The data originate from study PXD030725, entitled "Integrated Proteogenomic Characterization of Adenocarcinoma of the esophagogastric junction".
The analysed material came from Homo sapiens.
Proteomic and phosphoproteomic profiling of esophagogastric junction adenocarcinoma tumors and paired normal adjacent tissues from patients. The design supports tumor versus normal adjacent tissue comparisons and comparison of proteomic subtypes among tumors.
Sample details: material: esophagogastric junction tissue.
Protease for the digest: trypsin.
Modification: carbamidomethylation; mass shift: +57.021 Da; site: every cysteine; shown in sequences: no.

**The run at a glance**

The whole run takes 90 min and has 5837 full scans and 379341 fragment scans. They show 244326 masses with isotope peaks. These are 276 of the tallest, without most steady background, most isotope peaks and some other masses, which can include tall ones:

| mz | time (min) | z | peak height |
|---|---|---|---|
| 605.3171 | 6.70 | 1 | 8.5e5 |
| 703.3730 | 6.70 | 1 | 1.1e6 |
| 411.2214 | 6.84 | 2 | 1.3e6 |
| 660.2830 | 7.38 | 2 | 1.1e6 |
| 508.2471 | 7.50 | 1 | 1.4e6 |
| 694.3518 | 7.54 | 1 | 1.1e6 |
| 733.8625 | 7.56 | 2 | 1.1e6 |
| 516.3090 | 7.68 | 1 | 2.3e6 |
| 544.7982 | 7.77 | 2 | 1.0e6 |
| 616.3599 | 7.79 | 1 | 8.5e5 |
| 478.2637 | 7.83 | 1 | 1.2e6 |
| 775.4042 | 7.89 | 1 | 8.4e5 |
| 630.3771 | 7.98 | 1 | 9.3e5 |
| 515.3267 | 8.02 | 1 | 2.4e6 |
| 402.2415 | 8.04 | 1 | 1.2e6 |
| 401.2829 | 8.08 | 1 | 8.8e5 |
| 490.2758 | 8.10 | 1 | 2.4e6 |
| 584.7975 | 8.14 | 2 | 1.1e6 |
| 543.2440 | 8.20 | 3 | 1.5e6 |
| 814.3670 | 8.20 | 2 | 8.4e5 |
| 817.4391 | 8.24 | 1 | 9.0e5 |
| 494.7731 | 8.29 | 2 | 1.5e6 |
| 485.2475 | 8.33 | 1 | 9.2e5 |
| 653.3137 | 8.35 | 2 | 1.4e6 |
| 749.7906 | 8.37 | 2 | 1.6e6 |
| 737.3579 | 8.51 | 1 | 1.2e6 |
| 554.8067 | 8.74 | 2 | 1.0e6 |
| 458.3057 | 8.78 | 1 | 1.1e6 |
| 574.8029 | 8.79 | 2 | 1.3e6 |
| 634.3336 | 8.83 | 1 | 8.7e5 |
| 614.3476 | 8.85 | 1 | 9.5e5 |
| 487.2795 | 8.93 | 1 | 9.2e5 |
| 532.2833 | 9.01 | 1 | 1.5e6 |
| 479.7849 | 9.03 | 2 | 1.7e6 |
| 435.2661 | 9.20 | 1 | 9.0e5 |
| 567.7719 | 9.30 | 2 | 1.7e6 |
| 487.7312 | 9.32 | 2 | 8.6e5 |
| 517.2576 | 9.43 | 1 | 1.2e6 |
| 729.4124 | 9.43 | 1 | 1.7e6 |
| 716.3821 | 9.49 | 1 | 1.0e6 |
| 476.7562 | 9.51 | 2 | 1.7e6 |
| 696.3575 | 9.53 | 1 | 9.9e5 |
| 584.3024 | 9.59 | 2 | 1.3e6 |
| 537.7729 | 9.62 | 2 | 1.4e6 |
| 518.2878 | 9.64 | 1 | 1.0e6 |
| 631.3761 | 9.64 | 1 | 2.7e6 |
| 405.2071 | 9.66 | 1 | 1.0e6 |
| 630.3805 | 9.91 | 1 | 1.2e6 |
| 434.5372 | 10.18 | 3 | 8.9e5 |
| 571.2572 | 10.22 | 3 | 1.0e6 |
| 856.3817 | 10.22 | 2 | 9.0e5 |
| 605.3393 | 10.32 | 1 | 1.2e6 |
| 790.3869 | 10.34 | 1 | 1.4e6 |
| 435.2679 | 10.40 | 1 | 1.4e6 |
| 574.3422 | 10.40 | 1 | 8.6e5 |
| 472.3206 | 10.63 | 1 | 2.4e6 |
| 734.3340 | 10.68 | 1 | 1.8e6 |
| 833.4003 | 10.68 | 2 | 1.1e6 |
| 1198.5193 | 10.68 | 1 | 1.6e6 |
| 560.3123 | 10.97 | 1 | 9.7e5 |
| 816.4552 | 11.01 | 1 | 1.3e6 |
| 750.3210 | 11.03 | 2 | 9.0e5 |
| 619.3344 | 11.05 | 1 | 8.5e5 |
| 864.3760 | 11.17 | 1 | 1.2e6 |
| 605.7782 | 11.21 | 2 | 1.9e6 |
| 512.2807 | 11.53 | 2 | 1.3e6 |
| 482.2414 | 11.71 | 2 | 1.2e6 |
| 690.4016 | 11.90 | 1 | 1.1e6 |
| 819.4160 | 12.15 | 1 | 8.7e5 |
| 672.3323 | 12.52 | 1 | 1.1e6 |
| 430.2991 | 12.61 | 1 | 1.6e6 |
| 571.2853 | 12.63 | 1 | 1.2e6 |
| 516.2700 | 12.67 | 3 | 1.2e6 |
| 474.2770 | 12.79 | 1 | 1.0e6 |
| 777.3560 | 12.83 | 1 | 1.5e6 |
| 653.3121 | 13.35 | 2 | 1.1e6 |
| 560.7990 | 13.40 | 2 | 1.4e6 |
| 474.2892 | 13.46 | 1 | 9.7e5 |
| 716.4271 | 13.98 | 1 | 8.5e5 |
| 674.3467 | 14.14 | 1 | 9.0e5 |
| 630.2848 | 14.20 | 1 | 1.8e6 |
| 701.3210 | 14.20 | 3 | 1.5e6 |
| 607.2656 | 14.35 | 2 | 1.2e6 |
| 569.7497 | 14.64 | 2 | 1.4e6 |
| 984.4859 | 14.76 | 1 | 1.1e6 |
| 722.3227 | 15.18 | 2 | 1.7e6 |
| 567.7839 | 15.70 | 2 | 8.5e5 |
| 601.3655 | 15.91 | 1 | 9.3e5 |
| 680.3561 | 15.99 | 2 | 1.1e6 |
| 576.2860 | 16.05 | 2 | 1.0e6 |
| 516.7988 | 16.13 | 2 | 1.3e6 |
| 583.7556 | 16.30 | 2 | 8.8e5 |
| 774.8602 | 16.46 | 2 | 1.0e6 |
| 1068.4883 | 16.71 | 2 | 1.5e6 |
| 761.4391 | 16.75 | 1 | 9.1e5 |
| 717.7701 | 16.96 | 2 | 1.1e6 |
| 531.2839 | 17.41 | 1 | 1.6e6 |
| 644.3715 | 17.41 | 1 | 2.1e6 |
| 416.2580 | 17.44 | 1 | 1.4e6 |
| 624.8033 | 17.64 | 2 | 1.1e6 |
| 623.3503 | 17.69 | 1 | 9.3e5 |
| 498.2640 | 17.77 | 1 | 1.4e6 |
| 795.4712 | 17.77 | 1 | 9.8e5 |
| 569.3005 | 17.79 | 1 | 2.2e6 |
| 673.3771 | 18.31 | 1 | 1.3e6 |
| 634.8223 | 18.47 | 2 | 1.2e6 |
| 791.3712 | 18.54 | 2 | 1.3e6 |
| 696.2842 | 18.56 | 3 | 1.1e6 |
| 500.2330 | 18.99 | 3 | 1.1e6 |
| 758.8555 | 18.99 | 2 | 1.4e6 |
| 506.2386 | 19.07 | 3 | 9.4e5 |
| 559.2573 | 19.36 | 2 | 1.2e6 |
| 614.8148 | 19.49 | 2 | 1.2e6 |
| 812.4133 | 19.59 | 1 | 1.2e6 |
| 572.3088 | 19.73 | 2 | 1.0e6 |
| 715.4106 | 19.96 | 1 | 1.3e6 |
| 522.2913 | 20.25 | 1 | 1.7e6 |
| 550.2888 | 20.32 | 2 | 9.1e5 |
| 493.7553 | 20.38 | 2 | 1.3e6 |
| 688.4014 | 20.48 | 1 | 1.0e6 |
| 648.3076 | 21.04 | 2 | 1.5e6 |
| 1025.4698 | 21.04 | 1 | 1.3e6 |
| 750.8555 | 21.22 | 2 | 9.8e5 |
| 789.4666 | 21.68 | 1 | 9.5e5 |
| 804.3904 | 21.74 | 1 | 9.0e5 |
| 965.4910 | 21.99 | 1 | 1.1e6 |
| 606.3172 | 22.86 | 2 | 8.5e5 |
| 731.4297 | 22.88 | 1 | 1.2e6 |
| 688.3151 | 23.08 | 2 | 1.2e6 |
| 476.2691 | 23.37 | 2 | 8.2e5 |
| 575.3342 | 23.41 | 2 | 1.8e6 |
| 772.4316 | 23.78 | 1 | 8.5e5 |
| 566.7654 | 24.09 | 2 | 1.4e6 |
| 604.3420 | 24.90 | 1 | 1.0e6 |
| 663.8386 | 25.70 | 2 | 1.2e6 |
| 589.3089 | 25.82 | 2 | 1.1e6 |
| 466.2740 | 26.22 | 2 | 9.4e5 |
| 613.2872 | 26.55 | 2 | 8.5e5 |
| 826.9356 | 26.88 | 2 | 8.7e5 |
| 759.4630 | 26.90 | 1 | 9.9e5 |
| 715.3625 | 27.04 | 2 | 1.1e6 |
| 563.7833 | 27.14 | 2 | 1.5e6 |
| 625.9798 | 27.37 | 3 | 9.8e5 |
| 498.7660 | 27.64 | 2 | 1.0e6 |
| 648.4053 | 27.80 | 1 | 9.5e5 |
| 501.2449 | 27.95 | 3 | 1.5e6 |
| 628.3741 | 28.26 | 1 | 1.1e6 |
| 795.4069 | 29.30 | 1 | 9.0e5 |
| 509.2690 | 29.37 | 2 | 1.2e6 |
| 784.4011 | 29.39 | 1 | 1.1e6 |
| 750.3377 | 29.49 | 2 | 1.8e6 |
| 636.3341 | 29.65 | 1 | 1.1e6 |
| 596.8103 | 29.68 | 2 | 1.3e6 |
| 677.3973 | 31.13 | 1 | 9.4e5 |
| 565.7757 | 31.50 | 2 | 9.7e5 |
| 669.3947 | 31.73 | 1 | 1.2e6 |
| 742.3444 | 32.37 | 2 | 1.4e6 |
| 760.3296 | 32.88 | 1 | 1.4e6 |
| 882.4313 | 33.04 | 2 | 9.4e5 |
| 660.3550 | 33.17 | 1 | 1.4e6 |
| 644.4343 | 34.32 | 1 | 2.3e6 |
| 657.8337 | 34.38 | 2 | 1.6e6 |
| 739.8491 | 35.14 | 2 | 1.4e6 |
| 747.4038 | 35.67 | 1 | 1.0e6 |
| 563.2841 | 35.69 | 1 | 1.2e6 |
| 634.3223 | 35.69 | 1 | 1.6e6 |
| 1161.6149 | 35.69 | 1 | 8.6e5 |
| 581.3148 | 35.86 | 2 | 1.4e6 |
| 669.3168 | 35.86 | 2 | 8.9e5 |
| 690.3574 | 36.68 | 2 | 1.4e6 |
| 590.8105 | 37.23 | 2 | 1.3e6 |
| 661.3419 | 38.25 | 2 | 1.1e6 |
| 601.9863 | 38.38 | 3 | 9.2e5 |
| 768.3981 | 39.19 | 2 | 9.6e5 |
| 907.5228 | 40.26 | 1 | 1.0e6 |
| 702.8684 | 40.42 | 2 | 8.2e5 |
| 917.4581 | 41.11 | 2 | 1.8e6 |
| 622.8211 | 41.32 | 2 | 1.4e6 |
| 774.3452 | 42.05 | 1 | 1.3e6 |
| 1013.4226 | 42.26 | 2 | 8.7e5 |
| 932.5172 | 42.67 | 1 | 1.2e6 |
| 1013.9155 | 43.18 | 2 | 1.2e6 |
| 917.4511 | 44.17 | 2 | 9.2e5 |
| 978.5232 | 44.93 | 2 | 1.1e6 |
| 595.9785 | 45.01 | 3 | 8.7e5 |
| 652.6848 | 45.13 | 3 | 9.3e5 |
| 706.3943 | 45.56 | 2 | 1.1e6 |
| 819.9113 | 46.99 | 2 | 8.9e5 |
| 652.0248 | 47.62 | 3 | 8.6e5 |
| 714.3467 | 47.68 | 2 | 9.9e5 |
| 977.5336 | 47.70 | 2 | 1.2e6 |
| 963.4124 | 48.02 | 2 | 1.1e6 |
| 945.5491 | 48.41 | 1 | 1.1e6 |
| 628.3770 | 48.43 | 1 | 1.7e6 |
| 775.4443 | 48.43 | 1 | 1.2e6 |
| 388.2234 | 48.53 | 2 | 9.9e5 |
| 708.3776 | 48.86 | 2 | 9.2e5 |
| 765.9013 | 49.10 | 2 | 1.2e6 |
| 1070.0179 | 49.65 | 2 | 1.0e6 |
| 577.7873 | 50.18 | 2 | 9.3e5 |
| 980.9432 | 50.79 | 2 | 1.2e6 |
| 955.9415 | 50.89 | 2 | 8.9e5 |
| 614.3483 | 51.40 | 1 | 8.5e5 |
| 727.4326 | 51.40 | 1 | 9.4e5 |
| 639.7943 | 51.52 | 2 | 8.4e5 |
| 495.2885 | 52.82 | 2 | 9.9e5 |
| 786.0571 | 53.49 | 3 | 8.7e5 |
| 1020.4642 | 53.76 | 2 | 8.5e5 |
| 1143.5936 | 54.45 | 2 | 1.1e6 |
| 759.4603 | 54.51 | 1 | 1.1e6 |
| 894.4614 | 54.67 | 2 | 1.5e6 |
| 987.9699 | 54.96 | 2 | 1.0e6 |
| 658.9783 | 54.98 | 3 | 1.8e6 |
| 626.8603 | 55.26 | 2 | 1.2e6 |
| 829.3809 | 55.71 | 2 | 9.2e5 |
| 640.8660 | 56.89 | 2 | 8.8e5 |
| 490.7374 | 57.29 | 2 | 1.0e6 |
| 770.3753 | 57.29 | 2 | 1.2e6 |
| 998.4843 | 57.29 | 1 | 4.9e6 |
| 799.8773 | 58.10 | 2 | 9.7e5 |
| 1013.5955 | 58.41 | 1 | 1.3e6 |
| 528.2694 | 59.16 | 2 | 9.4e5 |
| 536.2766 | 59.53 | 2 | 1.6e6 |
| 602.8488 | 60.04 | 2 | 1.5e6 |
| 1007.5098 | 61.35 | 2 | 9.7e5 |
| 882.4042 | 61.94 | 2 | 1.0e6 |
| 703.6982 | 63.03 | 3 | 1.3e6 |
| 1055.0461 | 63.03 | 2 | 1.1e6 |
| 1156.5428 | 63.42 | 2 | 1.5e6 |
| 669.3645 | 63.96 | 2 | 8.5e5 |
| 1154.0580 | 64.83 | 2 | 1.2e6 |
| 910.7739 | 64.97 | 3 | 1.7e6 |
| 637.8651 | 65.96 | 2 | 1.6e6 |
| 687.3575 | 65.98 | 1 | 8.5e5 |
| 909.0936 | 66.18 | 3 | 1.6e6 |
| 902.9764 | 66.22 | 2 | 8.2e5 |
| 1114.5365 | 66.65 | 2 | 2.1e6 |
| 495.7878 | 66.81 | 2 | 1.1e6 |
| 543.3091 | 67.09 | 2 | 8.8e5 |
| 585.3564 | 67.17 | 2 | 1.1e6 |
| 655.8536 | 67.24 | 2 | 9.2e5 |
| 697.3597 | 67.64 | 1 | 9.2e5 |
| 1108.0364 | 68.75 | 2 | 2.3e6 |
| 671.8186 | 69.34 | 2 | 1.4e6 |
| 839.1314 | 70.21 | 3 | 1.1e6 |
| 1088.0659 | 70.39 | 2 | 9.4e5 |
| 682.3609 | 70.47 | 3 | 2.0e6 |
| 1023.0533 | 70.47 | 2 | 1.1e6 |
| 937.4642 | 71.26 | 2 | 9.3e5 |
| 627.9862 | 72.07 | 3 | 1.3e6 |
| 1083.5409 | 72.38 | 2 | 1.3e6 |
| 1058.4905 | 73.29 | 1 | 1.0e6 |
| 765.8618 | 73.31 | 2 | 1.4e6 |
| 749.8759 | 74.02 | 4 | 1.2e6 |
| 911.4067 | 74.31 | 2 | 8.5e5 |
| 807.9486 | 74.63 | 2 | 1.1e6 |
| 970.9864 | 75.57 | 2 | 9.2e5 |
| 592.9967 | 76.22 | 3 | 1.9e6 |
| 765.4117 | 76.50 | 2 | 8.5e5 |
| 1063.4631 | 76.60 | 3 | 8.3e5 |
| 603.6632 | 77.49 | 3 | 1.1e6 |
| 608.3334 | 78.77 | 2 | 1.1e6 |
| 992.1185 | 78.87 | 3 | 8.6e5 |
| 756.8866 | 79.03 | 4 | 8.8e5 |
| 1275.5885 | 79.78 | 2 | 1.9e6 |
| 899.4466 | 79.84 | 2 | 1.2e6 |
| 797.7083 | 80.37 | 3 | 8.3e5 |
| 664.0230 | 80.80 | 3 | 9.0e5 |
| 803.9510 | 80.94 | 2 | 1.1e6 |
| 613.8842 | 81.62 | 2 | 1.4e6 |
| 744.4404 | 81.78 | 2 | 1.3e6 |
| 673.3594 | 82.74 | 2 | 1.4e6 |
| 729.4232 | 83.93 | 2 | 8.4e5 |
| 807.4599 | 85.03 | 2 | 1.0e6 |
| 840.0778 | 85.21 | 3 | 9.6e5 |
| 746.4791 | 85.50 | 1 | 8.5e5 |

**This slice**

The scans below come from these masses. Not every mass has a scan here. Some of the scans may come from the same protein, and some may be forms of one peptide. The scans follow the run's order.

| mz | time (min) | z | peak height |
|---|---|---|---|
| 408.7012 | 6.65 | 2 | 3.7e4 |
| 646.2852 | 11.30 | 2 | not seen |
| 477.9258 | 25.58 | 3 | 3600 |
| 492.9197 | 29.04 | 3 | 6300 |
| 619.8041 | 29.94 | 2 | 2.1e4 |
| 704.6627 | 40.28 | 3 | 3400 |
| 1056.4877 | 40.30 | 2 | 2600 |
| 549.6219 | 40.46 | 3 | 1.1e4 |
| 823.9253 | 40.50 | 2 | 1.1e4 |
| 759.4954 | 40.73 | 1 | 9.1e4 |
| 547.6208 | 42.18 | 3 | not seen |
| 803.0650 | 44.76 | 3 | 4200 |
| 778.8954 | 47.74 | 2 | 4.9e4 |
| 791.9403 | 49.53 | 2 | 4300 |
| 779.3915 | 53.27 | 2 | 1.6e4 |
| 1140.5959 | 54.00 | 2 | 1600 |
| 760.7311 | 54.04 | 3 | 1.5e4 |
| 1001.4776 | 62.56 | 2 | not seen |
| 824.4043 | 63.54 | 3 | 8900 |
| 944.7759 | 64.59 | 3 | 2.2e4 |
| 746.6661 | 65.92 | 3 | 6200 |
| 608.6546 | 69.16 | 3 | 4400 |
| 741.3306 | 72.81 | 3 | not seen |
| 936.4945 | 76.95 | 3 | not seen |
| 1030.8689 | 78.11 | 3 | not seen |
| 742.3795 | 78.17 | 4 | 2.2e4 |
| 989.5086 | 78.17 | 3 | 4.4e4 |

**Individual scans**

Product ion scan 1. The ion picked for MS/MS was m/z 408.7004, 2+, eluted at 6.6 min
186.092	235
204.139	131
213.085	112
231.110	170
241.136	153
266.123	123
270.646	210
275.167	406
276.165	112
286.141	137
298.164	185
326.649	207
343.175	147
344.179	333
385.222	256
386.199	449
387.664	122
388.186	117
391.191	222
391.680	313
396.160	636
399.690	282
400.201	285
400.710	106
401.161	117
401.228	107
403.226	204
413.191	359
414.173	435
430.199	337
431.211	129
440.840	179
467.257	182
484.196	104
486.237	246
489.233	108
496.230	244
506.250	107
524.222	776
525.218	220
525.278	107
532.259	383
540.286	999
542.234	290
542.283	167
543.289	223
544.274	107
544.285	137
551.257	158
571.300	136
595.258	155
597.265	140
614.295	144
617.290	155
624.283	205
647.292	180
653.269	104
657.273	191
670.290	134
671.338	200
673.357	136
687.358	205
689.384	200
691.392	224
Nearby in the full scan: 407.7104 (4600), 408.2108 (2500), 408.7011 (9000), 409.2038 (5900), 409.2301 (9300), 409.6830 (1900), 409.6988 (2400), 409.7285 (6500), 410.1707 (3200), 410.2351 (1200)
Labelled peaks:
  275.167 y3
  403.226 y4
  540.286 y5
  270.646 y5++
  687.358 y6
  344.179 y6++
  414.173 b3
  542.234 b4
  670.290 b6
  386.199 y4-NH3
  396.160 b3-H2O
  524.222 b4-H2O
  595.258 b5-H2O
  653.269 b6-NH3
  399.690 parent-H2O++
  266.123 internal-HQ
  413.191 internal-FHQ
Peptide: EFHQAGK
Confidence: almost certain, 98%
Other possibilities: none in contention

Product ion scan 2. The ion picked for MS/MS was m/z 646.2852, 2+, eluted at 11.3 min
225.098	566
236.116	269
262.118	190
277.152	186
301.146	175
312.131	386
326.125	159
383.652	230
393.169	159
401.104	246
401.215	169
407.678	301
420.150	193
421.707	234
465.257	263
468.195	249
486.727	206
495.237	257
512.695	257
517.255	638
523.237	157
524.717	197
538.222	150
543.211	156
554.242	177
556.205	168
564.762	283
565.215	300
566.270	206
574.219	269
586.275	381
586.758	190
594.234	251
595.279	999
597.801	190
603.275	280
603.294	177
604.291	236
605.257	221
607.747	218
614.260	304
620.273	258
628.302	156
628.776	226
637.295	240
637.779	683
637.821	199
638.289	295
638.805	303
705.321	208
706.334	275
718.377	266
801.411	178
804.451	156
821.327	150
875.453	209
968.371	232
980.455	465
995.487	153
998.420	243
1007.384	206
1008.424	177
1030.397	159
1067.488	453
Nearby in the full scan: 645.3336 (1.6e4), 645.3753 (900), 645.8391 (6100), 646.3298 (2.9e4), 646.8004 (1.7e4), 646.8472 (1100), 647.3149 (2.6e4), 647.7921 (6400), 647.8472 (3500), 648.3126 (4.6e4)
Labelled peaks:
  980.455 y9
  1067.488 y10
  225.098 b2
  312.131 b3
  637.295 parent-H2O++
  637.779 parent-NH3++
Peptide: SHSMETMVGGQK
Confidence: about even, 60%
Other possibilities: something else [about even, 40%]

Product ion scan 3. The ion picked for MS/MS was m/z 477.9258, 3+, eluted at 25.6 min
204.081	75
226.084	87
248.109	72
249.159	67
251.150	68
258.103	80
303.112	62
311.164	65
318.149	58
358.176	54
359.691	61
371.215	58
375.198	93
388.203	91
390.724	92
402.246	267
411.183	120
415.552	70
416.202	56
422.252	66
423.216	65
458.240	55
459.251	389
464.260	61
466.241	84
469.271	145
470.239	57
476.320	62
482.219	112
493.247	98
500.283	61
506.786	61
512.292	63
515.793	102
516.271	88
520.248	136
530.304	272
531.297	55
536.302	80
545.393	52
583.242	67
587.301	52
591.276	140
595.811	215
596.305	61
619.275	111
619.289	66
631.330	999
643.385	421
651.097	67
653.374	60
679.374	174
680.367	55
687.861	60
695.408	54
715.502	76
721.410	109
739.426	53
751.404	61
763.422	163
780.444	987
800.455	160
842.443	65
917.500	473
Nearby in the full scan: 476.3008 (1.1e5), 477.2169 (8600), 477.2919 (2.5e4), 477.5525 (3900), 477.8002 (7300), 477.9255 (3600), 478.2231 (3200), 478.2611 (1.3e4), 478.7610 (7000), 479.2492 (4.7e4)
Labelled peaks:
  402.246 y3
  530.304 y4
  643.385 y5
  780.444 y6
  390.724 y6++
  917.500 y7
  459.251 y7++
  515.793 y8++
  595.811 y9++
  631.330 y10++
  687.861 y11++
  512.292 y4-H2O
  763.422 y6-NH3
  587.301 y9-NH3++
  251.150 internal-LH
  458.240 internal-LACL
  469.271 internal-LQNL
  493.247 internal-HLQN
Peptide: GLACLHHLQNLR
Confidence: almost certain, 99%
Other possibilities: none in contention

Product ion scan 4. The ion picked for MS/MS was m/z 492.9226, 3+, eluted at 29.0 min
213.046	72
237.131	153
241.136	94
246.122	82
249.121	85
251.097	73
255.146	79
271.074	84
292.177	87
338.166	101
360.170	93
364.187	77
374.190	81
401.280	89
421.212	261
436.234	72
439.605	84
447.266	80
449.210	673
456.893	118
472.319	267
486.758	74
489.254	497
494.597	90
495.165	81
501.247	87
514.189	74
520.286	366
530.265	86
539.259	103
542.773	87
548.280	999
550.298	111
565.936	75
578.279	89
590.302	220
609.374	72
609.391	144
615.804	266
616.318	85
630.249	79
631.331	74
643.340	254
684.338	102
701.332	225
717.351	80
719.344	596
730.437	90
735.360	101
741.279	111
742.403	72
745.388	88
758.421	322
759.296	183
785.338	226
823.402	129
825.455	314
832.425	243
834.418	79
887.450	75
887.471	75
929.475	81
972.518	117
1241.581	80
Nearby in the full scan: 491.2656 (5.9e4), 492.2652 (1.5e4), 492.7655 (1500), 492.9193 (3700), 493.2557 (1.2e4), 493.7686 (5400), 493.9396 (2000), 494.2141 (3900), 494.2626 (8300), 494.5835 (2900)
Labelled peaks:
  255.146 y2
  489.254 y4
  590.302 y5
  719.344 y6
  832.425 y7
  929.475 y8
  449.210 b3
  548.280 b4
  758.421 b6
  887.471 b7
  374.190 y3-H2O
  701.332 y6-H2O
  530.265 b4-H2O
  292.177 a2
  421.212 a3
  520.286 a4
Peptide: RYEVPLETPHVH
Confidence: almost certain, 99%
Other possibilities: none in contention

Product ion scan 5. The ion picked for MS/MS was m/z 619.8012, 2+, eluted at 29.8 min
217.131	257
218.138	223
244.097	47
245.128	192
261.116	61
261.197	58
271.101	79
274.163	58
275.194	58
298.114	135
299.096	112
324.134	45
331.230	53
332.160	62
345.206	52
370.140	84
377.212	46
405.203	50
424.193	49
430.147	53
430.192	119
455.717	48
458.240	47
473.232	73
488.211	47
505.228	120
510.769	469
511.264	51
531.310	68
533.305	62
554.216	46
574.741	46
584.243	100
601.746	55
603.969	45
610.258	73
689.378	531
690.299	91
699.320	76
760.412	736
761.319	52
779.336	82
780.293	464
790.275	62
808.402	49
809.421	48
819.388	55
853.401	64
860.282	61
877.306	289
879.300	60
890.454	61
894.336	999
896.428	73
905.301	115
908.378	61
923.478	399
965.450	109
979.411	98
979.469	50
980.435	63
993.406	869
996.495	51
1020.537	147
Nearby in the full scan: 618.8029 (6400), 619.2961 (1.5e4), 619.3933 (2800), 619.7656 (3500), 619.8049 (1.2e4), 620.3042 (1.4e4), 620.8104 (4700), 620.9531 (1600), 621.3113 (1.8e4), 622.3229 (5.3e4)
Labelled peaks:
  331.230 y3
  531.310 y5
  689.378 y7
  760.412 y8
  923.478 y9
  1020.537 y10
  510.769 y10++
  779.336 b7
  908.378 b8
  979.411 b9
  298.114 b2-H2O
  761.319 b7-H2O
  332.160 internal-PYA
Peptide: W(diox)PYAGTAEAIK
Confidence: highly likely, 90%
Other possibilities: none in contention

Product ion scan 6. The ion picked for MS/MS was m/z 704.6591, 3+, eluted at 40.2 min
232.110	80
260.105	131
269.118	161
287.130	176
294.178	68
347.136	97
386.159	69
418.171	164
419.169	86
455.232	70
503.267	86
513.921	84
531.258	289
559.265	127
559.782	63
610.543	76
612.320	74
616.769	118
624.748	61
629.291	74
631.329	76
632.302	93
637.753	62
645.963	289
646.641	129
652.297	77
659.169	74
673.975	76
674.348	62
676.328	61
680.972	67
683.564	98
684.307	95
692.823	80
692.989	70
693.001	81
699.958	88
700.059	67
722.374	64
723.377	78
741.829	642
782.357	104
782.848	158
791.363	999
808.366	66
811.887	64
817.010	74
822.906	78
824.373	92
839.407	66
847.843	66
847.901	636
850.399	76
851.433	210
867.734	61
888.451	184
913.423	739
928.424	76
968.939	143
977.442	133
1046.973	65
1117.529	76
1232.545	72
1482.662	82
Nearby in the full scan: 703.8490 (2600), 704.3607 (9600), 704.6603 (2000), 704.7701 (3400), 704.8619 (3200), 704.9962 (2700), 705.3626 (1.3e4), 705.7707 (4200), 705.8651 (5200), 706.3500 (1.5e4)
Labelled peaks:
  294.178 y2
  722.374 y6
  851.433 y7
  1117.529 y9
  559.265 y9++
  1232.545 y10
  616.769 y10++
  1482.662 y12
  741.829 y12++
  791.363 y13++
  847.901 y14++
  913.423 y15++
  977.442 y16++
  287.130 b3
  418.171 b4
  531.258 b5
  782.357 y13-H2O++
  782.848 y13-NH3++
  839.407 y14-NH3++
  968.939 y16-NH3++
  612.320 b6-H2O
  232.110 internal-QM-CO
  260.105 internal-QM
  347.136 internal-SQM
Peptide: ASQMIVSYDEHEVNNTFK
Confidence: almost certain, 99%
Other possibilities: none in contention

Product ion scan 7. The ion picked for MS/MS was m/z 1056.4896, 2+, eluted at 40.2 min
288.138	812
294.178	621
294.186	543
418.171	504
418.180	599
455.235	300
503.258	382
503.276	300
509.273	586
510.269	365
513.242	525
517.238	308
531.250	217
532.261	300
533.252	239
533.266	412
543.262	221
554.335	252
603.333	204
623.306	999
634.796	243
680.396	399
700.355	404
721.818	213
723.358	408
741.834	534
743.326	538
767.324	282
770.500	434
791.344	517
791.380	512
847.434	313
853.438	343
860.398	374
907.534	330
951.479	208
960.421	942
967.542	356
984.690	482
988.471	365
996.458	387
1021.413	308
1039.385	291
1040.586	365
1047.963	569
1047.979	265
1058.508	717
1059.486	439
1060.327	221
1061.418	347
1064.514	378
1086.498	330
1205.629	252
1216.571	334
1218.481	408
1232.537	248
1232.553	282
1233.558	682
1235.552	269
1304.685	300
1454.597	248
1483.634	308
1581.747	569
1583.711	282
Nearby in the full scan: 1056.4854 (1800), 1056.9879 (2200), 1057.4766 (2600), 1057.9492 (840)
The same neutral mass as scan 6, in a different charge state and at about the same time. Shared peaks include that scan's b4, b5, y2, y10 and y12++.
Labelled peaks:
  294.178 y2
  509.273 y4
  623.306 y5
  988.471 y8
  1232.553 y10
  741.834 y12++
  1581.747 y13
  418.180 b4
  531.250 b5
  513.242 b5-H2O
  1047.979 parent-NH3++
Peptide: ASQMIVSYDEHEVNNTFK
Confidence: highly likely, 90%
Other possibilities: none in contention

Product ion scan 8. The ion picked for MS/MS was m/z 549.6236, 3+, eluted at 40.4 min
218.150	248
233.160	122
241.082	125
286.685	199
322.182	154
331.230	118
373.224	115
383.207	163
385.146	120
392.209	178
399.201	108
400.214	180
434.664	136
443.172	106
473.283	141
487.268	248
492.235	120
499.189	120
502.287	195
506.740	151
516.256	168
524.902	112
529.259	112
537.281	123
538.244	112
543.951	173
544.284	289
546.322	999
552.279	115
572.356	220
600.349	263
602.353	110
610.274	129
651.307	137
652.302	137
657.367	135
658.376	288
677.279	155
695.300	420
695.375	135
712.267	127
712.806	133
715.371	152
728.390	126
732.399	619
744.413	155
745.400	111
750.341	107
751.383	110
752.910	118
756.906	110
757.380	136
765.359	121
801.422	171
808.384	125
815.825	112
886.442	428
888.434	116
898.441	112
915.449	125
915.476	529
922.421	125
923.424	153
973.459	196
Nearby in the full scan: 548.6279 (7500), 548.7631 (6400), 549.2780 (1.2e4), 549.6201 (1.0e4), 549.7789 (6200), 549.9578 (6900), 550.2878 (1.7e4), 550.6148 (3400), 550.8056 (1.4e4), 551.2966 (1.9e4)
Labelled peaks:
  218.150 y2
  331.230 y3
  546.322 y6
  732.399 y7
  600.349 b5
  657.367 b6
  744.413 b7
  801.422 b8
  915.476 b9
  715.371 b14++
  886.442 y9-NH3
  973.459 y10-NH3
  751.383 y15-NH3++
  392.209 b8-H2O++
  898.441 b9-NH3
  572.356 a5
  543.951 parent-NH3+++
  544.284 parent-NH3+++ isotope
Peptide: KVCIVGSGNWGSAIAK
Confidence: almost certain, 99%
Other possibilities: none in contention
Probably co-isolated: KAGTQIENIEEDFR [z=3] - y5 695.300, b7 728.390, y6 808.384, y7 922.421

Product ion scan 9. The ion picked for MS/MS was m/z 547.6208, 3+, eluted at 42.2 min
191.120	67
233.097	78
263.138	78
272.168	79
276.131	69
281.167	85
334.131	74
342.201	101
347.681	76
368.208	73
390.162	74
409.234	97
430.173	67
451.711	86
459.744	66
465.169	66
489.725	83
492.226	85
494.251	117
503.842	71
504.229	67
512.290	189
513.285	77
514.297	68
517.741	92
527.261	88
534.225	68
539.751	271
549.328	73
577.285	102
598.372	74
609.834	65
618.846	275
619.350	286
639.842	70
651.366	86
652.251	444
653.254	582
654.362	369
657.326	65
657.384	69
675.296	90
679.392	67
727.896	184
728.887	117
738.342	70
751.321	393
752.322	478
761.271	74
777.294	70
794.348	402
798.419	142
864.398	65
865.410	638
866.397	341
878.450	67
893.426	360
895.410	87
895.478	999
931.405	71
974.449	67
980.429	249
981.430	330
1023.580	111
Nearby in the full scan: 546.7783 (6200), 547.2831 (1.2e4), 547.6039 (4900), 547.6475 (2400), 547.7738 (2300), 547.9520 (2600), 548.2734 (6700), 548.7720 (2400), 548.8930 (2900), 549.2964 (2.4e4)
Labelled peaks:
  272.168 y2
  409.234 y3
  651.366 y5
  798.419 y6
  895.478 y7
  1023.580 y8
  512.290 y8++
  618.846 y11++
  654.362 y12++
  727.896 y13++
  878.450 y7-NH3
  609.834 y11-H2O++
  527.261 internal-FELH
  619.350 y11++ isotope
Peptide: DAFAGGVKPFELHPR
Confidence: almost certain, 99%
Other possibilities: none in contention
Probably co-isolated: IDLVCDAMR [z=2] - b3 342.201, y4 492.226, y5 652.251, y6 751.321

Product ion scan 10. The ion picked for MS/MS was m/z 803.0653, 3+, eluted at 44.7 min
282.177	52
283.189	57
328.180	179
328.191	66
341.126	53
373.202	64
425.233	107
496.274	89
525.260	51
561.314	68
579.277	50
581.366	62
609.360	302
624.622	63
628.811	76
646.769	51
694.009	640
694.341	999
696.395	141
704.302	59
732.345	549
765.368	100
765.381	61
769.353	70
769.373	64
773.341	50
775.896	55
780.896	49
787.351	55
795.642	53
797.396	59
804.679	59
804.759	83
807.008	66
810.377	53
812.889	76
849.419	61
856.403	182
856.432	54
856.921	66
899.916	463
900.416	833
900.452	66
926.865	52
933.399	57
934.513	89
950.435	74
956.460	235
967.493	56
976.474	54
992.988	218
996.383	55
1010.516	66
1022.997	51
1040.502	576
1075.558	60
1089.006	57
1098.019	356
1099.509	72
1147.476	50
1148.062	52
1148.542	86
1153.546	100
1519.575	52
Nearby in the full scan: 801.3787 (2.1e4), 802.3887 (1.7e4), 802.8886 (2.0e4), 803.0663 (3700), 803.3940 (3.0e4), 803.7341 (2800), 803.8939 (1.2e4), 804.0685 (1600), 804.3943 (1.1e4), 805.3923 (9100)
Labelled peaks:
  849.419 y7
  769.373 y14++
  812.889 y15++
  856.403 y16++
  899.916 y17++
  956.460 y18++
  1040.502 y20++
  694.009 y20+++
  1098.019 y21++
  765.368 y22+++
  328.191 b3
  425.233 b4
  496.274 b5
  609.360 b6
  696.395 b7
  732.345 y13-NH3++
  1089.006 y21-H2O++
  1022.997 b20-H2O++
  581.366 a6
  797.396 parent-NH3+++
  694.341 y20+++ isotope
  900.416 y17++ isotope
Peptide: IVDPAISSSGPAGSYRPYDEGLR
Confidence: highly likely, 90%
Other possibilities: none in contention

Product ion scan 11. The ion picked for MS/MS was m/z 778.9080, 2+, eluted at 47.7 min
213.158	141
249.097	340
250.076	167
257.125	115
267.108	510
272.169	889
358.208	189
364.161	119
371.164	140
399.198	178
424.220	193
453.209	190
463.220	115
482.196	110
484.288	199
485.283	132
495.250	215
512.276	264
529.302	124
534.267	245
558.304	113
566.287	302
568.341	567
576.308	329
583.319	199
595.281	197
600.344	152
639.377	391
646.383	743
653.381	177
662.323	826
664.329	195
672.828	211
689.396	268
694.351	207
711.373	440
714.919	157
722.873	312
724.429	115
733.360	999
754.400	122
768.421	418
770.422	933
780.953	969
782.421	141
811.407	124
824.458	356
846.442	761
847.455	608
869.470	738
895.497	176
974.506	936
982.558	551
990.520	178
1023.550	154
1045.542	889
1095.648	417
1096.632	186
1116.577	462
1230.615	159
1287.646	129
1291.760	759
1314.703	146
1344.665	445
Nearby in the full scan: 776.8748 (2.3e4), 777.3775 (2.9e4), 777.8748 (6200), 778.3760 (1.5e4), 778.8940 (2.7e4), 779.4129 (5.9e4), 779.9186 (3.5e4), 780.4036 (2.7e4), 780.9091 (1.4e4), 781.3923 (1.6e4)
Labelled peaks:
  272.169 y2
  534.267 y4
  662.323 y5
  733.360 y6
  846.442 y7
  974.506 y8
  1045.542 y9
  1116.577 y10
  1230.615 y11
  1287.646 y12
  1344.665 y13
  672.828 y13++
  213.158 b2
  512.276 b6
  583.319 b7
  711.373 b8
  824.458 b9
  895.497 b10
  1023.550 b11
  664.329 y13-NH3++
  424.220 b5-NH3
  495.250 b6-NH3
  566.287 b7-NH3
  694.351 b8-NH3
  484.288 a6
  257.125 internal-NAA
Peptide: IVGGNAAQLAQFDPR
Confidence: almost certain, 99%
Other possibilities: none in contention

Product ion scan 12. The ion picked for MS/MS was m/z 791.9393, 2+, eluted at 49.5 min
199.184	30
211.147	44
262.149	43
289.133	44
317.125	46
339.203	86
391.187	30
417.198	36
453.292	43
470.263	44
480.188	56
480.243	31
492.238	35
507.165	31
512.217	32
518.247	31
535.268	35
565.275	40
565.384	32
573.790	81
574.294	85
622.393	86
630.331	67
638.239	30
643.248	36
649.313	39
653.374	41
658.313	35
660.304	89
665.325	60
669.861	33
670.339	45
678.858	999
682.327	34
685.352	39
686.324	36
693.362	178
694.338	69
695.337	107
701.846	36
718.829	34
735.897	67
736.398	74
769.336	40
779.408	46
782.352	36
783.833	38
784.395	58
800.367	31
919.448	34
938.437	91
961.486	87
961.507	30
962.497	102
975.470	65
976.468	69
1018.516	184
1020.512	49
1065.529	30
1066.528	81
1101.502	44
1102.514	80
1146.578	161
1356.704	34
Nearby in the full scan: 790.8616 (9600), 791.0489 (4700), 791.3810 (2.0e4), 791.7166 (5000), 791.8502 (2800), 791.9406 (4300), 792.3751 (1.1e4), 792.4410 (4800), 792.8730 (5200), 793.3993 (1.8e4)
Labelled peaks:
  262.149 y2
  391.187 y3
  492.238 y4
  694.338 y6
  961.486 y9
  1018.516 y10
  1146.578 y11
  573.790 y11++
  630.331 y12++
  1356.704 y13
  678.858 y13++
  622.393 b6
  565.275 y11-NH3++
  669.861 y13-H2O++
  670.339 y13-NH3++
  199.184 a2
  339.203 internal-PLQ
  470.263 internal-PGLTT
  574.294 y11++ isotope
  962.497 y9 isotope
Peptide: IIPLQGPGLTTTESR
Confidence: almost certain, 99%
Other possibilities: none in contention

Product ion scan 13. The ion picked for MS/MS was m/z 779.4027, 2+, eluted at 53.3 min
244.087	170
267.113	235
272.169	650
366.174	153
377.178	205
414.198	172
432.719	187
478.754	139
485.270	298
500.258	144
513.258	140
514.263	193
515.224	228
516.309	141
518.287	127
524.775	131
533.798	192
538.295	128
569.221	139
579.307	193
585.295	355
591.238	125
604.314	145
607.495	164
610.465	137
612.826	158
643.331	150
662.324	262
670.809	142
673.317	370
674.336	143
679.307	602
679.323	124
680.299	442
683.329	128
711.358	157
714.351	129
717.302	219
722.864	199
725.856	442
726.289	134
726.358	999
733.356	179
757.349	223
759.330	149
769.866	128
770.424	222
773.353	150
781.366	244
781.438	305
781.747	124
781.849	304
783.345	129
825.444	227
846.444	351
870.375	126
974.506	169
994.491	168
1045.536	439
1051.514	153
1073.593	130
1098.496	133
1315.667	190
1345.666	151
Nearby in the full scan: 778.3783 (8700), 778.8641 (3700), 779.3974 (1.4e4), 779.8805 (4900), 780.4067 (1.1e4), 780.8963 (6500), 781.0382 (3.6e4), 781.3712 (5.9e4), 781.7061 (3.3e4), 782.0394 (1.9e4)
Compared with scan 11, this peptide measures about 0.99 Da heavier. Recurring here: scan 11's y2, y5, y6, y7, y8 and y9. Shifted by that mass, divided by the ion's charge: that scan's b6 to 513.258, b9 to 825.444, y13 to 1345.666, y13++ to 673.317.
Labelled peaks:
  272.169 y2
  662.324 y5
  733.356 y6
  846.444 y7
  974.506 y8
  1045.536 y9
  1345.666 y13
  673.317 y13++
  722.864 y14++
  513.258 b6
  825.444 b9
  478.754 y8-H2O++
  514.263 y9-H2O++
  714.351 y14-NH3++
  485.270 a6
Peptide: IVGGN(deam)AAQLAQFDPR
Confidence: highly likely, 95%
Other possibilities: none in contention

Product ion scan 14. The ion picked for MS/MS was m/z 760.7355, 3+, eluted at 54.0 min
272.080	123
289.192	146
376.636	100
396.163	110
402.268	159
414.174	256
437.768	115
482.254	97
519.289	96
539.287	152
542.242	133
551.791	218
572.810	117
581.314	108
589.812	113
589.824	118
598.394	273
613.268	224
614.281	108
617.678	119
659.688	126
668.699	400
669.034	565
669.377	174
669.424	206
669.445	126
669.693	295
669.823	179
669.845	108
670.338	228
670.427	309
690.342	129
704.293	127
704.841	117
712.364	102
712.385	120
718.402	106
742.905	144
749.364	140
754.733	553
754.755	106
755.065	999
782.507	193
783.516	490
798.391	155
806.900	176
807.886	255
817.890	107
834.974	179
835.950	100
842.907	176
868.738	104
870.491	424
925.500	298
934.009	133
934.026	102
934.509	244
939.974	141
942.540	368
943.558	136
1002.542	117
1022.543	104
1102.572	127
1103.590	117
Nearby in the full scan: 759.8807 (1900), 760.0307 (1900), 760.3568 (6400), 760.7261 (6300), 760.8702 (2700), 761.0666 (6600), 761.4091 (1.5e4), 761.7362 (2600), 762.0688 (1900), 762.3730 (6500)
Compared with scan 1, this peptide measures about 1463.80 Da heavier. Shared peaks include scan 1's b3 and b4. Shifted by that mass, divided by the ion's charge: that scan's y5++ to 1002.542 (y19++ here).
Labelled peaks:
  289.192 y3
  402.268 y4
  598.394 y6
  669.424 y7
  782.507 y8
  942.540 y9
  1102.572 y10
  551.791 y10++
  934.026 y18++
  1002.542 y19++
  668.699 y19+++
  414.174 b3
  542.242 b4
  613.268 b5
  798.391 b7
  589.824 b11++
  669.845 b12++
  939.974 b17++
  925.500 y9-NH3
  396.163 b3-H2O
  581.314 b11-NH3++
  754.733 parent-H2O+++
  755.065 parent-NH3+++
  669.034 y19+++ isotope
Peptide: EFHQAGKPIGLCCIAPVLAAK
Confidence: almost certain, 99%
Other possibilities: none in contention

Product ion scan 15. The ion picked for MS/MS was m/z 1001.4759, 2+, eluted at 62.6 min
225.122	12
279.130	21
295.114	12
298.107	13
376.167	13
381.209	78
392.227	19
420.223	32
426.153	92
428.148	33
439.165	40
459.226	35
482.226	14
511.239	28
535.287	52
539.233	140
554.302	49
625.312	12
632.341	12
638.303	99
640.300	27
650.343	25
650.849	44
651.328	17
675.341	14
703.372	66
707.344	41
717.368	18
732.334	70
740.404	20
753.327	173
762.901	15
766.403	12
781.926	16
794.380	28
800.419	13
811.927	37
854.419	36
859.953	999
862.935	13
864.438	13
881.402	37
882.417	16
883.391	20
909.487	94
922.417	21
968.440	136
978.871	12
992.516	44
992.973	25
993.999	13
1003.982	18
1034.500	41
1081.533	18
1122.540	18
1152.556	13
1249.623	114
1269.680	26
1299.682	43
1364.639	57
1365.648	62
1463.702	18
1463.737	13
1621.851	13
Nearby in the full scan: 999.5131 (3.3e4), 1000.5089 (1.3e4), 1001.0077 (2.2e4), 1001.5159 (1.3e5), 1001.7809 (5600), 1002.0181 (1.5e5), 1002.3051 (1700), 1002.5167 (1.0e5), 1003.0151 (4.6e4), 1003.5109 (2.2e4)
Labelled peaks:
  482.226 y4
  707.344 y7
  794.380 y8
  881.402 y9
  968.440 y10
  1081.533 y11
  1152.556 y12
  1249.623 y13
  625.312 y13++
  1364.639 y14
  1463.702 y15
  854.419 y17++
  295.114 b2
  426.153 b3
  539.233 b4
  638.303 b5
  753.327 b6
  1034.500 b9
  511.239 a4
  992.973 parent-NH3++
  459.226 internal-MIVD
  1365.648 y14 isotope
Peptide: YMMIVDPAISSSGPAGSYR
Confidence: almost certain, 99%
Other possibilities: none in contention

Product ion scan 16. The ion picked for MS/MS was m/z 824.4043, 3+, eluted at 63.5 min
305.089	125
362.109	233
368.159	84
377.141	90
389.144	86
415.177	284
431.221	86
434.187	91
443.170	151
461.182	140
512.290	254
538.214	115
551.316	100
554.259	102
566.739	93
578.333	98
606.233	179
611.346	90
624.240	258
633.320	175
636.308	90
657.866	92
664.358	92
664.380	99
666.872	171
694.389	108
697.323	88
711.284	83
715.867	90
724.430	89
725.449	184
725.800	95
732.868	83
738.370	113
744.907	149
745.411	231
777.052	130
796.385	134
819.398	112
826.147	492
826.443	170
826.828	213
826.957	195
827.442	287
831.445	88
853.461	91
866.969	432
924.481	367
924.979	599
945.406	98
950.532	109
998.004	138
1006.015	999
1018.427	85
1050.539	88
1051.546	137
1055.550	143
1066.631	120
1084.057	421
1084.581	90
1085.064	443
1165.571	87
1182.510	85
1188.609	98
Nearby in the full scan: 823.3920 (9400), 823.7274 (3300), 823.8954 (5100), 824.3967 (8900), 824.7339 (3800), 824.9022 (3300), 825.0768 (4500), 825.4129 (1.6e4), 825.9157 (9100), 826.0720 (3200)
Labelled peaks:
  512.290 y4
  1066.631 y10
  666.872 y12++
  866.969 y16++
  924.481 y17++
  1006.015 y18++
  1055.550 y19++
  1084.057 y20++
  305.089 b3
  362.109 b4
  461.182 b5
  624.240 b6
  657.866 y12-H2O++
  443.170 b5-H2O
  606.233 b6-H2O
  924.979 y17++ isotope
Peptide: SGCGVYDGTEIHEASAILVHLSR
Confidence: highly likely, 90%
Other possibilities: none in contention

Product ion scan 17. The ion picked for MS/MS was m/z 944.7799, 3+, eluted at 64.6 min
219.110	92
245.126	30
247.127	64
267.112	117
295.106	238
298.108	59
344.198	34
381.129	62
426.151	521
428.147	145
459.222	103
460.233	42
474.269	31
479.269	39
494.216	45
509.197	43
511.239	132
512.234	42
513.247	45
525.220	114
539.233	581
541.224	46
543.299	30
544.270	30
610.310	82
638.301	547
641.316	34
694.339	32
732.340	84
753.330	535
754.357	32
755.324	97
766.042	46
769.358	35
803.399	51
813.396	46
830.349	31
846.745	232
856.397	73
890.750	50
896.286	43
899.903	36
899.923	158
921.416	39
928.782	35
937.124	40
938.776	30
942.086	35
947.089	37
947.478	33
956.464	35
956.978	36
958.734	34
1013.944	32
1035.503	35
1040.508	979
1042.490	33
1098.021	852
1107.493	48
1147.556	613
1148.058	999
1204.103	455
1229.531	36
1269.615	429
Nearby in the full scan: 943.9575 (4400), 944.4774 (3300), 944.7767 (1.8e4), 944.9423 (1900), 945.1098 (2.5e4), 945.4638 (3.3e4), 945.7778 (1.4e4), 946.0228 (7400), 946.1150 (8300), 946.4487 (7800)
Relative to scan 10, this peptide measures about 425.14 Da heavier. Recurring here: that scan's y16++, y17++, y18++, y20++ and y21++. Shifted by that mass: that scan's b3 to 753.330 (b6 here), b5 to 921.416 (b8 here).
Labelled peaks:
  474.269 y4
  856.397 y16++
  899.923 y17++
  956.464 y18++
  1040.508 y20++
  1098.021 y21++
  1147.556 y22++
  1204.103 y23++
  1269.615 y24++
  846.745 y24+++
  295.106 b2
  426.151 b3
  539.233 b4
  638.301 b5
  753.330 b6
  921.416 b8
  732.340 y13-NH3++
  267.112 a2
  511.239 a4
  610.310 a5
  938.776 parent-H2O+++
  344.198 internal-MIV
  1148.058 y22++ isotope
Peptide: YMMIVDPAISSSGPAGSYRPYDEGLR
Confidence: highly likely, 90%
Other possibilities: none in contention

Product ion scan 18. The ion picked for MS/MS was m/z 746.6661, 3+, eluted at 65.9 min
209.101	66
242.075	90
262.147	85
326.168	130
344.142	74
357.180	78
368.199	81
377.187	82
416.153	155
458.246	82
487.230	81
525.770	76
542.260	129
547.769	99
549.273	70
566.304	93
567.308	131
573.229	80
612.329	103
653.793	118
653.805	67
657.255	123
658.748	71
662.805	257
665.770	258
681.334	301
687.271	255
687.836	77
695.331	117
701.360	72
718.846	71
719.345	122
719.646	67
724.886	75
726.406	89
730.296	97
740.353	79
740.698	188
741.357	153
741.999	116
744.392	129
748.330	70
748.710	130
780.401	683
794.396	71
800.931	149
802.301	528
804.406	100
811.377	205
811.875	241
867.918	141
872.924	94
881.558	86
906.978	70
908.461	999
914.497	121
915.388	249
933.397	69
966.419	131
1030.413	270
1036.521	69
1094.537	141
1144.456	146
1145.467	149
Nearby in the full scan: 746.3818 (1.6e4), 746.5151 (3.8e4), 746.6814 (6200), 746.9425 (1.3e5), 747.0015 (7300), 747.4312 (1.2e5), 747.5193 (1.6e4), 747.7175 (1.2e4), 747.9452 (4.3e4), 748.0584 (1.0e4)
Labelled peaks:
  262.147 y2
  687.271 y5
  344.142 y5++
  802.301 y6
  915.388 y7
  1030.413 y8
  1144.456 y9
  665.770 y10++
  209.101 b2
  566.304 b5
  681.334 b6
  780.401 b7
  908.461 b8
  1094.537 b9
  547.769 b9++
  718.846 b12++
  966.419 y8-CH4SO
  657.255 y10-NH3++
  933.397 y15-NH3++
  653.793 b11-NH3++
  326.168 internal-PLD
  416.153 internal-WND
  719.345 b12++ isotope
  1145.467 y9 isotope
Peptide: AHFPLDVQWNDLDYM(ox)DSR
Confidence: almost certain, 99%
Other possibilities: none in contention

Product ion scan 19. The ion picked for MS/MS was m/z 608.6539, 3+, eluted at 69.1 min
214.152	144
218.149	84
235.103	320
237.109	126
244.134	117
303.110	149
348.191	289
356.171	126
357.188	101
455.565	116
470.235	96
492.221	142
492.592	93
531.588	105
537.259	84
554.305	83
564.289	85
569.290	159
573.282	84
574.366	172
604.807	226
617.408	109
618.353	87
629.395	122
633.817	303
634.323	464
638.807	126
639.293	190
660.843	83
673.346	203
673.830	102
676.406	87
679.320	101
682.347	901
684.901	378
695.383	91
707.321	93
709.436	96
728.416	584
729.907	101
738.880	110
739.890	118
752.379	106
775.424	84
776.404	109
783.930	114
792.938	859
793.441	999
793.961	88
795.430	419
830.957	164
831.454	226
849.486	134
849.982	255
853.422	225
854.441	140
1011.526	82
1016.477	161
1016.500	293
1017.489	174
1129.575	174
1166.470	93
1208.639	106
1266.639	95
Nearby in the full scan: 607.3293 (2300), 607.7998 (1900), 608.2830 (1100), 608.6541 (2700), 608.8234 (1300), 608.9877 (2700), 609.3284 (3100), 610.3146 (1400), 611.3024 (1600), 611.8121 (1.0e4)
Labelled peaks:
  639.293 y5
  752.379 y6
  853.422 y7
  1016.500 y8
  1129.575 y9
  1266.639 y10
  633.817 y10++
  682.347 y11++
  738.880 y12++
  795.430 y13++
  830.957 y14++
  235.103 b2
  348.191 b3
  695.383 b6
  673.346 y11-H2O++
  673.830 y11-NH3++
  634.323 y10++ isotope
  831.454 y14++ isotope
Peptide: YALLPHLYTLFHQAH
Confidence: almost certain, 99%
Other possibilities: none in contention

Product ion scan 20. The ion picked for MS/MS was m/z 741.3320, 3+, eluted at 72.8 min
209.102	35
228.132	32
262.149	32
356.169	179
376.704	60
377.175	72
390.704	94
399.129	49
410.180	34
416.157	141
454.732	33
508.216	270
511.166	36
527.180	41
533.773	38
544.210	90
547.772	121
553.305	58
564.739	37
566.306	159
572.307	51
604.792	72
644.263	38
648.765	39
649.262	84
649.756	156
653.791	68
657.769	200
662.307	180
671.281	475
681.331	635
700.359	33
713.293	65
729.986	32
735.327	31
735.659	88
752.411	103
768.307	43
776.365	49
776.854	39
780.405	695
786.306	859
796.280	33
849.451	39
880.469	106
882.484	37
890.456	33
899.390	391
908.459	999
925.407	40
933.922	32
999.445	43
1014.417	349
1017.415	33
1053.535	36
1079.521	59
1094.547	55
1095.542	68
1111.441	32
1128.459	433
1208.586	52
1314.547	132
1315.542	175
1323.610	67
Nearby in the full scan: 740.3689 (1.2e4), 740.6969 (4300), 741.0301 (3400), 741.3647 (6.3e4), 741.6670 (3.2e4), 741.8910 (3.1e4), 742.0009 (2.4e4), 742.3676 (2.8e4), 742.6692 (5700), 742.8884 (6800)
Compared with scan 18, this peptide measures about 16.00 Da lighter. Recurring here: that scan's b2, b5, b6, b7, b8, b9, b9++ and y2. Shifted by that mass: scan 18's y5 to 671.281, y6 to 786.306, y7 to 899.390, y8 to 1014.417, y9 to 1128.459.
Labelled peaks:
  262.149 y2
  377.175 y3
  508.216 y4
  671.281 y5
  786.306 y6
  899.390 y7
  1014.417 y8
  1128.459 y9
  564.739 y9++
  1314.547 y10
  657.769 y10++
  933.922 y15++
  209.102 b2
  356.169 b3
  566.306 b5
  681.331 b6
  780.405 b7
  390.704 b7++
  908.459 b8
  454.732 b8++
  1094.547 b9
  547.772 b9++
  1208.586 b10
  604.792 b10++
  1323.610 b11
  662.307 b11++
  776.365 b13++
  768.307 y6-H2O
  1111.441 y9-NH3
  648.765 y10-H2O++
  649.262 y10-NH3++
  713.293 y11-NH3++
  925.407 y15-NH3++
  890.456 b8-H2O
  653.791 b11-NH3++
  752.411 a7
  880.469 a8
  735.327 parent-H2O+++
  735.659 parent-NH3+++
  228.132 internal-VQ
  416.157 internal-WND
  544.210 internal-QWND
  1095.542 b9 isotope
  1315.542 y10 isotope
Peptide: AHFPLDVQWNDLDYMDSR
Confidence: almost certain, 99%
Other possibilities: none in contention

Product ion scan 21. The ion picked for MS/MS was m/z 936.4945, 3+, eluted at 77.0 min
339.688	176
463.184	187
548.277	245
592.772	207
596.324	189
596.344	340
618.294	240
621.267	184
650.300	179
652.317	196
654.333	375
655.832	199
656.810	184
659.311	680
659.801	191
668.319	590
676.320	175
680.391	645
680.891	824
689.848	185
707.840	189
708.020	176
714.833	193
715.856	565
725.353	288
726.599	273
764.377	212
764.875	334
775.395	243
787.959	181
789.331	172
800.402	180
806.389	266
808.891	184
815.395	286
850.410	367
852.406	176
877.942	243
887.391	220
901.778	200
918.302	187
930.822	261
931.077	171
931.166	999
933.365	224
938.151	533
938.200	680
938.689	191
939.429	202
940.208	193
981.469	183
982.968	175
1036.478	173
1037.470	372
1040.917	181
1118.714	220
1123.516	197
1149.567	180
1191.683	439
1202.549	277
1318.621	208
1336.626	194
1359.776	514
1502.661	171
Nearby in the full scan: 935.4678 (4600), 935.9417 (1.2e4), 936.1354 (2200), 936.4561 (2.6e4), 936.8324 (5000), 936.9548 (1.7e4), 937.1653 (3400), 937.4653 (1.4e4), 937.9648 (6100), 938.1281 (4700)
Labelled peaks: no assignments
Peptide: unassigned

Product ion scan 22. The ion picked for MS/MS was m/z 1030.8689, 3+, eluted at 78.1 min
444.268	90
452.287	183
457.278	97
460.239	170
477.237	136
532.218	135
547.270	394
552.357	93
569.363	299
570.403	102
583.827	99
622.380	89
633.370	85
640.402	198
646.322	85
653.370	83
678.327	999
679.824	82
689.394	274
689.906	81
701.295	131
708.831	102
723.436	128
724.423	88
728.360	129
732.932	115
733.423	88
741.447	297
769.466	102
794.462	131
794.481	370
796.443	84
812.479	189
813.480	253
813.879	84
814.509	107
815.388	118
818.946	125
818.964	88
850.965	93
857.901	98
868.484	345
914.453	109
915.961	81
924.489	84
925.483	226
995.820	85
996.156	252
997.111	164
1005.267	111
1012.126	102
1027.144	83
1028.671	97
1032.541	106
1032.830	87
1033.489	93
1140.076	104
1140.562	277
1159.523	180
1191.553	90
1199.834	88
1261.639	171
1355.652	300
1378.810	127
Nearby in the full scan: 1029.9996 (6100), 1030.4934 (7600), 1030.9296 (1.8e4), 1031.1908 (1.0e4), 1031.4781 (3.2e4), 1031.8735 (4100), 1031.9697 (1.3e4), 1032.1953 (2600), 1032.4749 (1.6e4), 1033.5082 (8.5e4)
Labelled peaks:
  460.239 y4
  547.270 y5
  1159.523 y10
  1355.652 y12
  678.327 y12++
  813.879 y15++
  1140.076 y21++
  1261.639 y24++
  569.363 b6
  640.402 b7
  741.447 b8
  812.479 b9
  452.287 b5-H2O
  622.380 b7-H2O
  723.436 b8-H2O
  794.481 b9-H2O
  646.322 internal-PVSNFT
Peptide: VTVLGVATAPQQVLSN(deam)GVPVSNFTYSPDTK
Confidence: about even, 55%
Other possibilities: VTVLGVATAPQQ(deam)VLSNGVPVSNFTYSPDTK [less likely, 20%]; VTVLGVATAPQ(deam)QVLSNGVPVSNFTYSPDTK [less likely, 15%]
These differ only in where the modification sits.

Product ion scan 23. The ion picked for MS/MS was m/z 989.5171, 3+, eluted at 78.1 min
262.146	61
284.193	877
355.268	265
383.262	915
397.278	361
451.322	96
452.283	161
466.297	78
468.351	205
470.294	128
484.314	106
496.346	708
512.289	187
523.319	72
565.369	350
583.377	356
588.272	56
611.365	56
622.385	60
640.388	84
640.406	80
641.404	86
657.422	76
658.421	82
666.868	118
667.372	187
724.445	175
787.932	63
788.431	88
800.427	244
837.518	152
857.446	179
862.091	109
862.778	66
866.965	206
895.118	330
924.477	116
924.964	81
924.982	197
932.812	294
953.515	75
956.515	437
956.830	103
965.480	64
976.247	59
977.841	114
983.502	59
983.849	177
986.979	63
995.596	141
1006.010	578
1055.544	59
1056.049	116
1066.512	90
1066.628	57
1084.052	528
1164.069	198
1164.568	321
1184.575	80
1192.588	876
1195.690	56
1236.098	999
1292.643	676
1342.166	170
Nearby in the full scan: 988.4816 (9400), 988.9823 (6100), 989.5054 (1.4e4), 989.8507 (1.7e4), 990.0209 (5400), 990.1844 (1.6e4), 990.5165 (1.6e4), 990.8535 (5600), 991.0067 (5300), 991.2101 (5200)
Against scan 16, the neutral mass is about 495.34 Da heavier. Recurring here: scan 16's y4, y10, y12++, y16++, y17++, y18++, y19++ and y20++. Moved by the same mass: that scan's b3 to 800.427 (b8 here), b4 to 857.446 (b9 here), b5 to 956.515 (b10 here).
Labelled peaks:
  262.146 y2
  512.289 y4
  611.365 y5
  724.445 y6
  837.518 y7
  995.596 y9
  1066.628 y10
  1195.690 y11
  666.868 y12++
  787.932 y14++
  866.965 y16++
  924.477 y17++
  1006.010 y18++
  1055.544 y19++
  1084.052 y20++
  1164.069 y21++
  1192.588 y22++
  1236.098 y23++
  1292.643 y24++
  1342.166 y25++
  895.118 y25+++
  932.812 y26+++
  284.193 b3
  383.262 b4
  496.346 b5
  583.377 b6
  640.406 b7
  800.427 b8
  857.446 b9
  956.515 b10
  565.369 b6-H2O
  622.385 b7-H2O
  355.268 a4
  468.351 a5
  983.502 parent-H2O+++
  983.849 parent-NH3+++
  397.278 internal-ALVL
  667.372 y12++ isotope
  788.431 y14++ isotope
  924.982 y17++ isotope
  1056.049 y19++ isotope
  1164.568 y21++ isotope
Peptide: VALVLSGCGVYDGTEIHEASAILVHLSR
Confidence: almost certain, 99%
Other possibilities: none in contention

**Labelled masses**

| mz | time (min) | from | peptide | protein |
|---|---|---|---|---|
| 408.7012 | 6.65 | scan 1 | EFHQAGK | GATD3 |
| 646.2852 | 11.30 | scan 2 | SHSMETMVGGQK (uncertain) | RAP1GAP2, if the peptide is right |
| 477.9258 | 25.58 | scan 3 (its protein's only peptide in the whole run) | GLACLHHLQNLR | DMAC2 (rests on one peptide) |
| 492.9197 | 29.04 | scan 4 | RYEVPLETPHVH | GAA |
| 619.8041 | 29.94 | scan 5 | W(diox)PYAGTAEAIK | GATD3 |
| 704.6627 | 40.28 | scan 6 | ASQMIVSYDEHEVNNTFK | RAP1GAP2 |
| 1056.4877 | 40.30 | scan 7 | ASQMIVSYDEHEVNNTFK | RAP1GAP2 |
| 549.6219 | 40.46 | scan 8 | KVCIVGSGNWGSAIAK | GPD1 |
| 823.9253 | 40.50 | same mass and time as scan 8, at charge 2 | KVCIVGSGNWGSAIAK | GPD1 |
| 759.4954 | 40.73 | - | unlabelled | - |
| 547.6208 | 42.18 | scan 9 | DAFAGGVKPFELHPR | TECPR2 |
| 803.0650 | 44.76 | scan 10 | IVDPAISSSGPAGSYRPYDEGLR | GAA |
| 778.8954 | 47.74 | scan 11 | IVGGNAAQLAQFDPR | GPD1 |
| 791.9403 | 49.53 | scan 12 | IIPLQGPGLTTTESR | GAA |
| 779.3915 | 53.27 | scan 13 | IVGGN(deam)AAQLAQFDPR | GPD1 |
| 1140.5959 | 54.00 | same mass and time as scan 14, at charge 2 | EFHQAGKPIGLCCIAPVLAAK | GATD3 |
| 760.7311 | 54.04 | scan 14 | EFHQAGKPIGLCCIAPVLAAK | GATD3 |
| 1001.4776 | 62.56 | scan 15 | YMMIVDPAISSSGPAGSYR | GAA |
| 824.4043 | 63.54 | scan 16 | SGCGVYDGTEIHEASAILVHLSR | GATD3 |
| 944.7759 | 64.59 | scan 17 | YMMIVDPAISSSGPAGSYRPYDEGLR | GAA |
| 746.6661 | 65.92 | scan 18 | AHFPLDVQWNDLDYM(ox)DSR | GAA |
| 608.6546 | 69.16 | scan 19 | YALLPHLYTLFHQAH | GAA |
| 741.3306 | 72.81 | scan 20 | AHFPLDVQWNDLDYMDSR | GAA |
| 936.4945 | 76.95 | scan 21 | unlabelled | - |
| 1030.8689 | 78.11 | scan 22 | VTVLGVATAPQQVLSN(deam)GVPVSNFTYSPDTK (site uncertain) | GAA |
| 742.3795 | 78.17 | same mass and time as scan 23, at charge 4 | VALVLSGCGVYDGTEIHEASAILVHLSR | GATD3 |
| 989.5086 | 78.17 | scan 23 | VALVLSGCGVYDGTEIHEASAILVHLSR | GATD3 |

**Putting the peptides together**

- Scans 1, 5, 14, 16 and 23: 5 peptides of Glutamine amidotransferase-like class 1 domain-containing protein 3, mitochondrial (GATD3, P0DPI2). These scans cover residues 45-72, 165-185 and 204-214 of its 268 residues.
- Scans 4, 10, 12, 15, 17, 18, 19, 20 and 22: 8 peptides of Lysosomal alpha-glucosidase (GAA, P10253). These scans cover residues 190-201, 394-411, 438-463, 703-717, 823-837 and 904-933 of its 952 residues.
- Scans 8, 11 and 13: 2 peptides of Glycerol-3-phosphate dehydrogenase [NAD(+)], cytoplasmic (GPD1, P21695). These scans cover residues 5-35 of its 349 residues.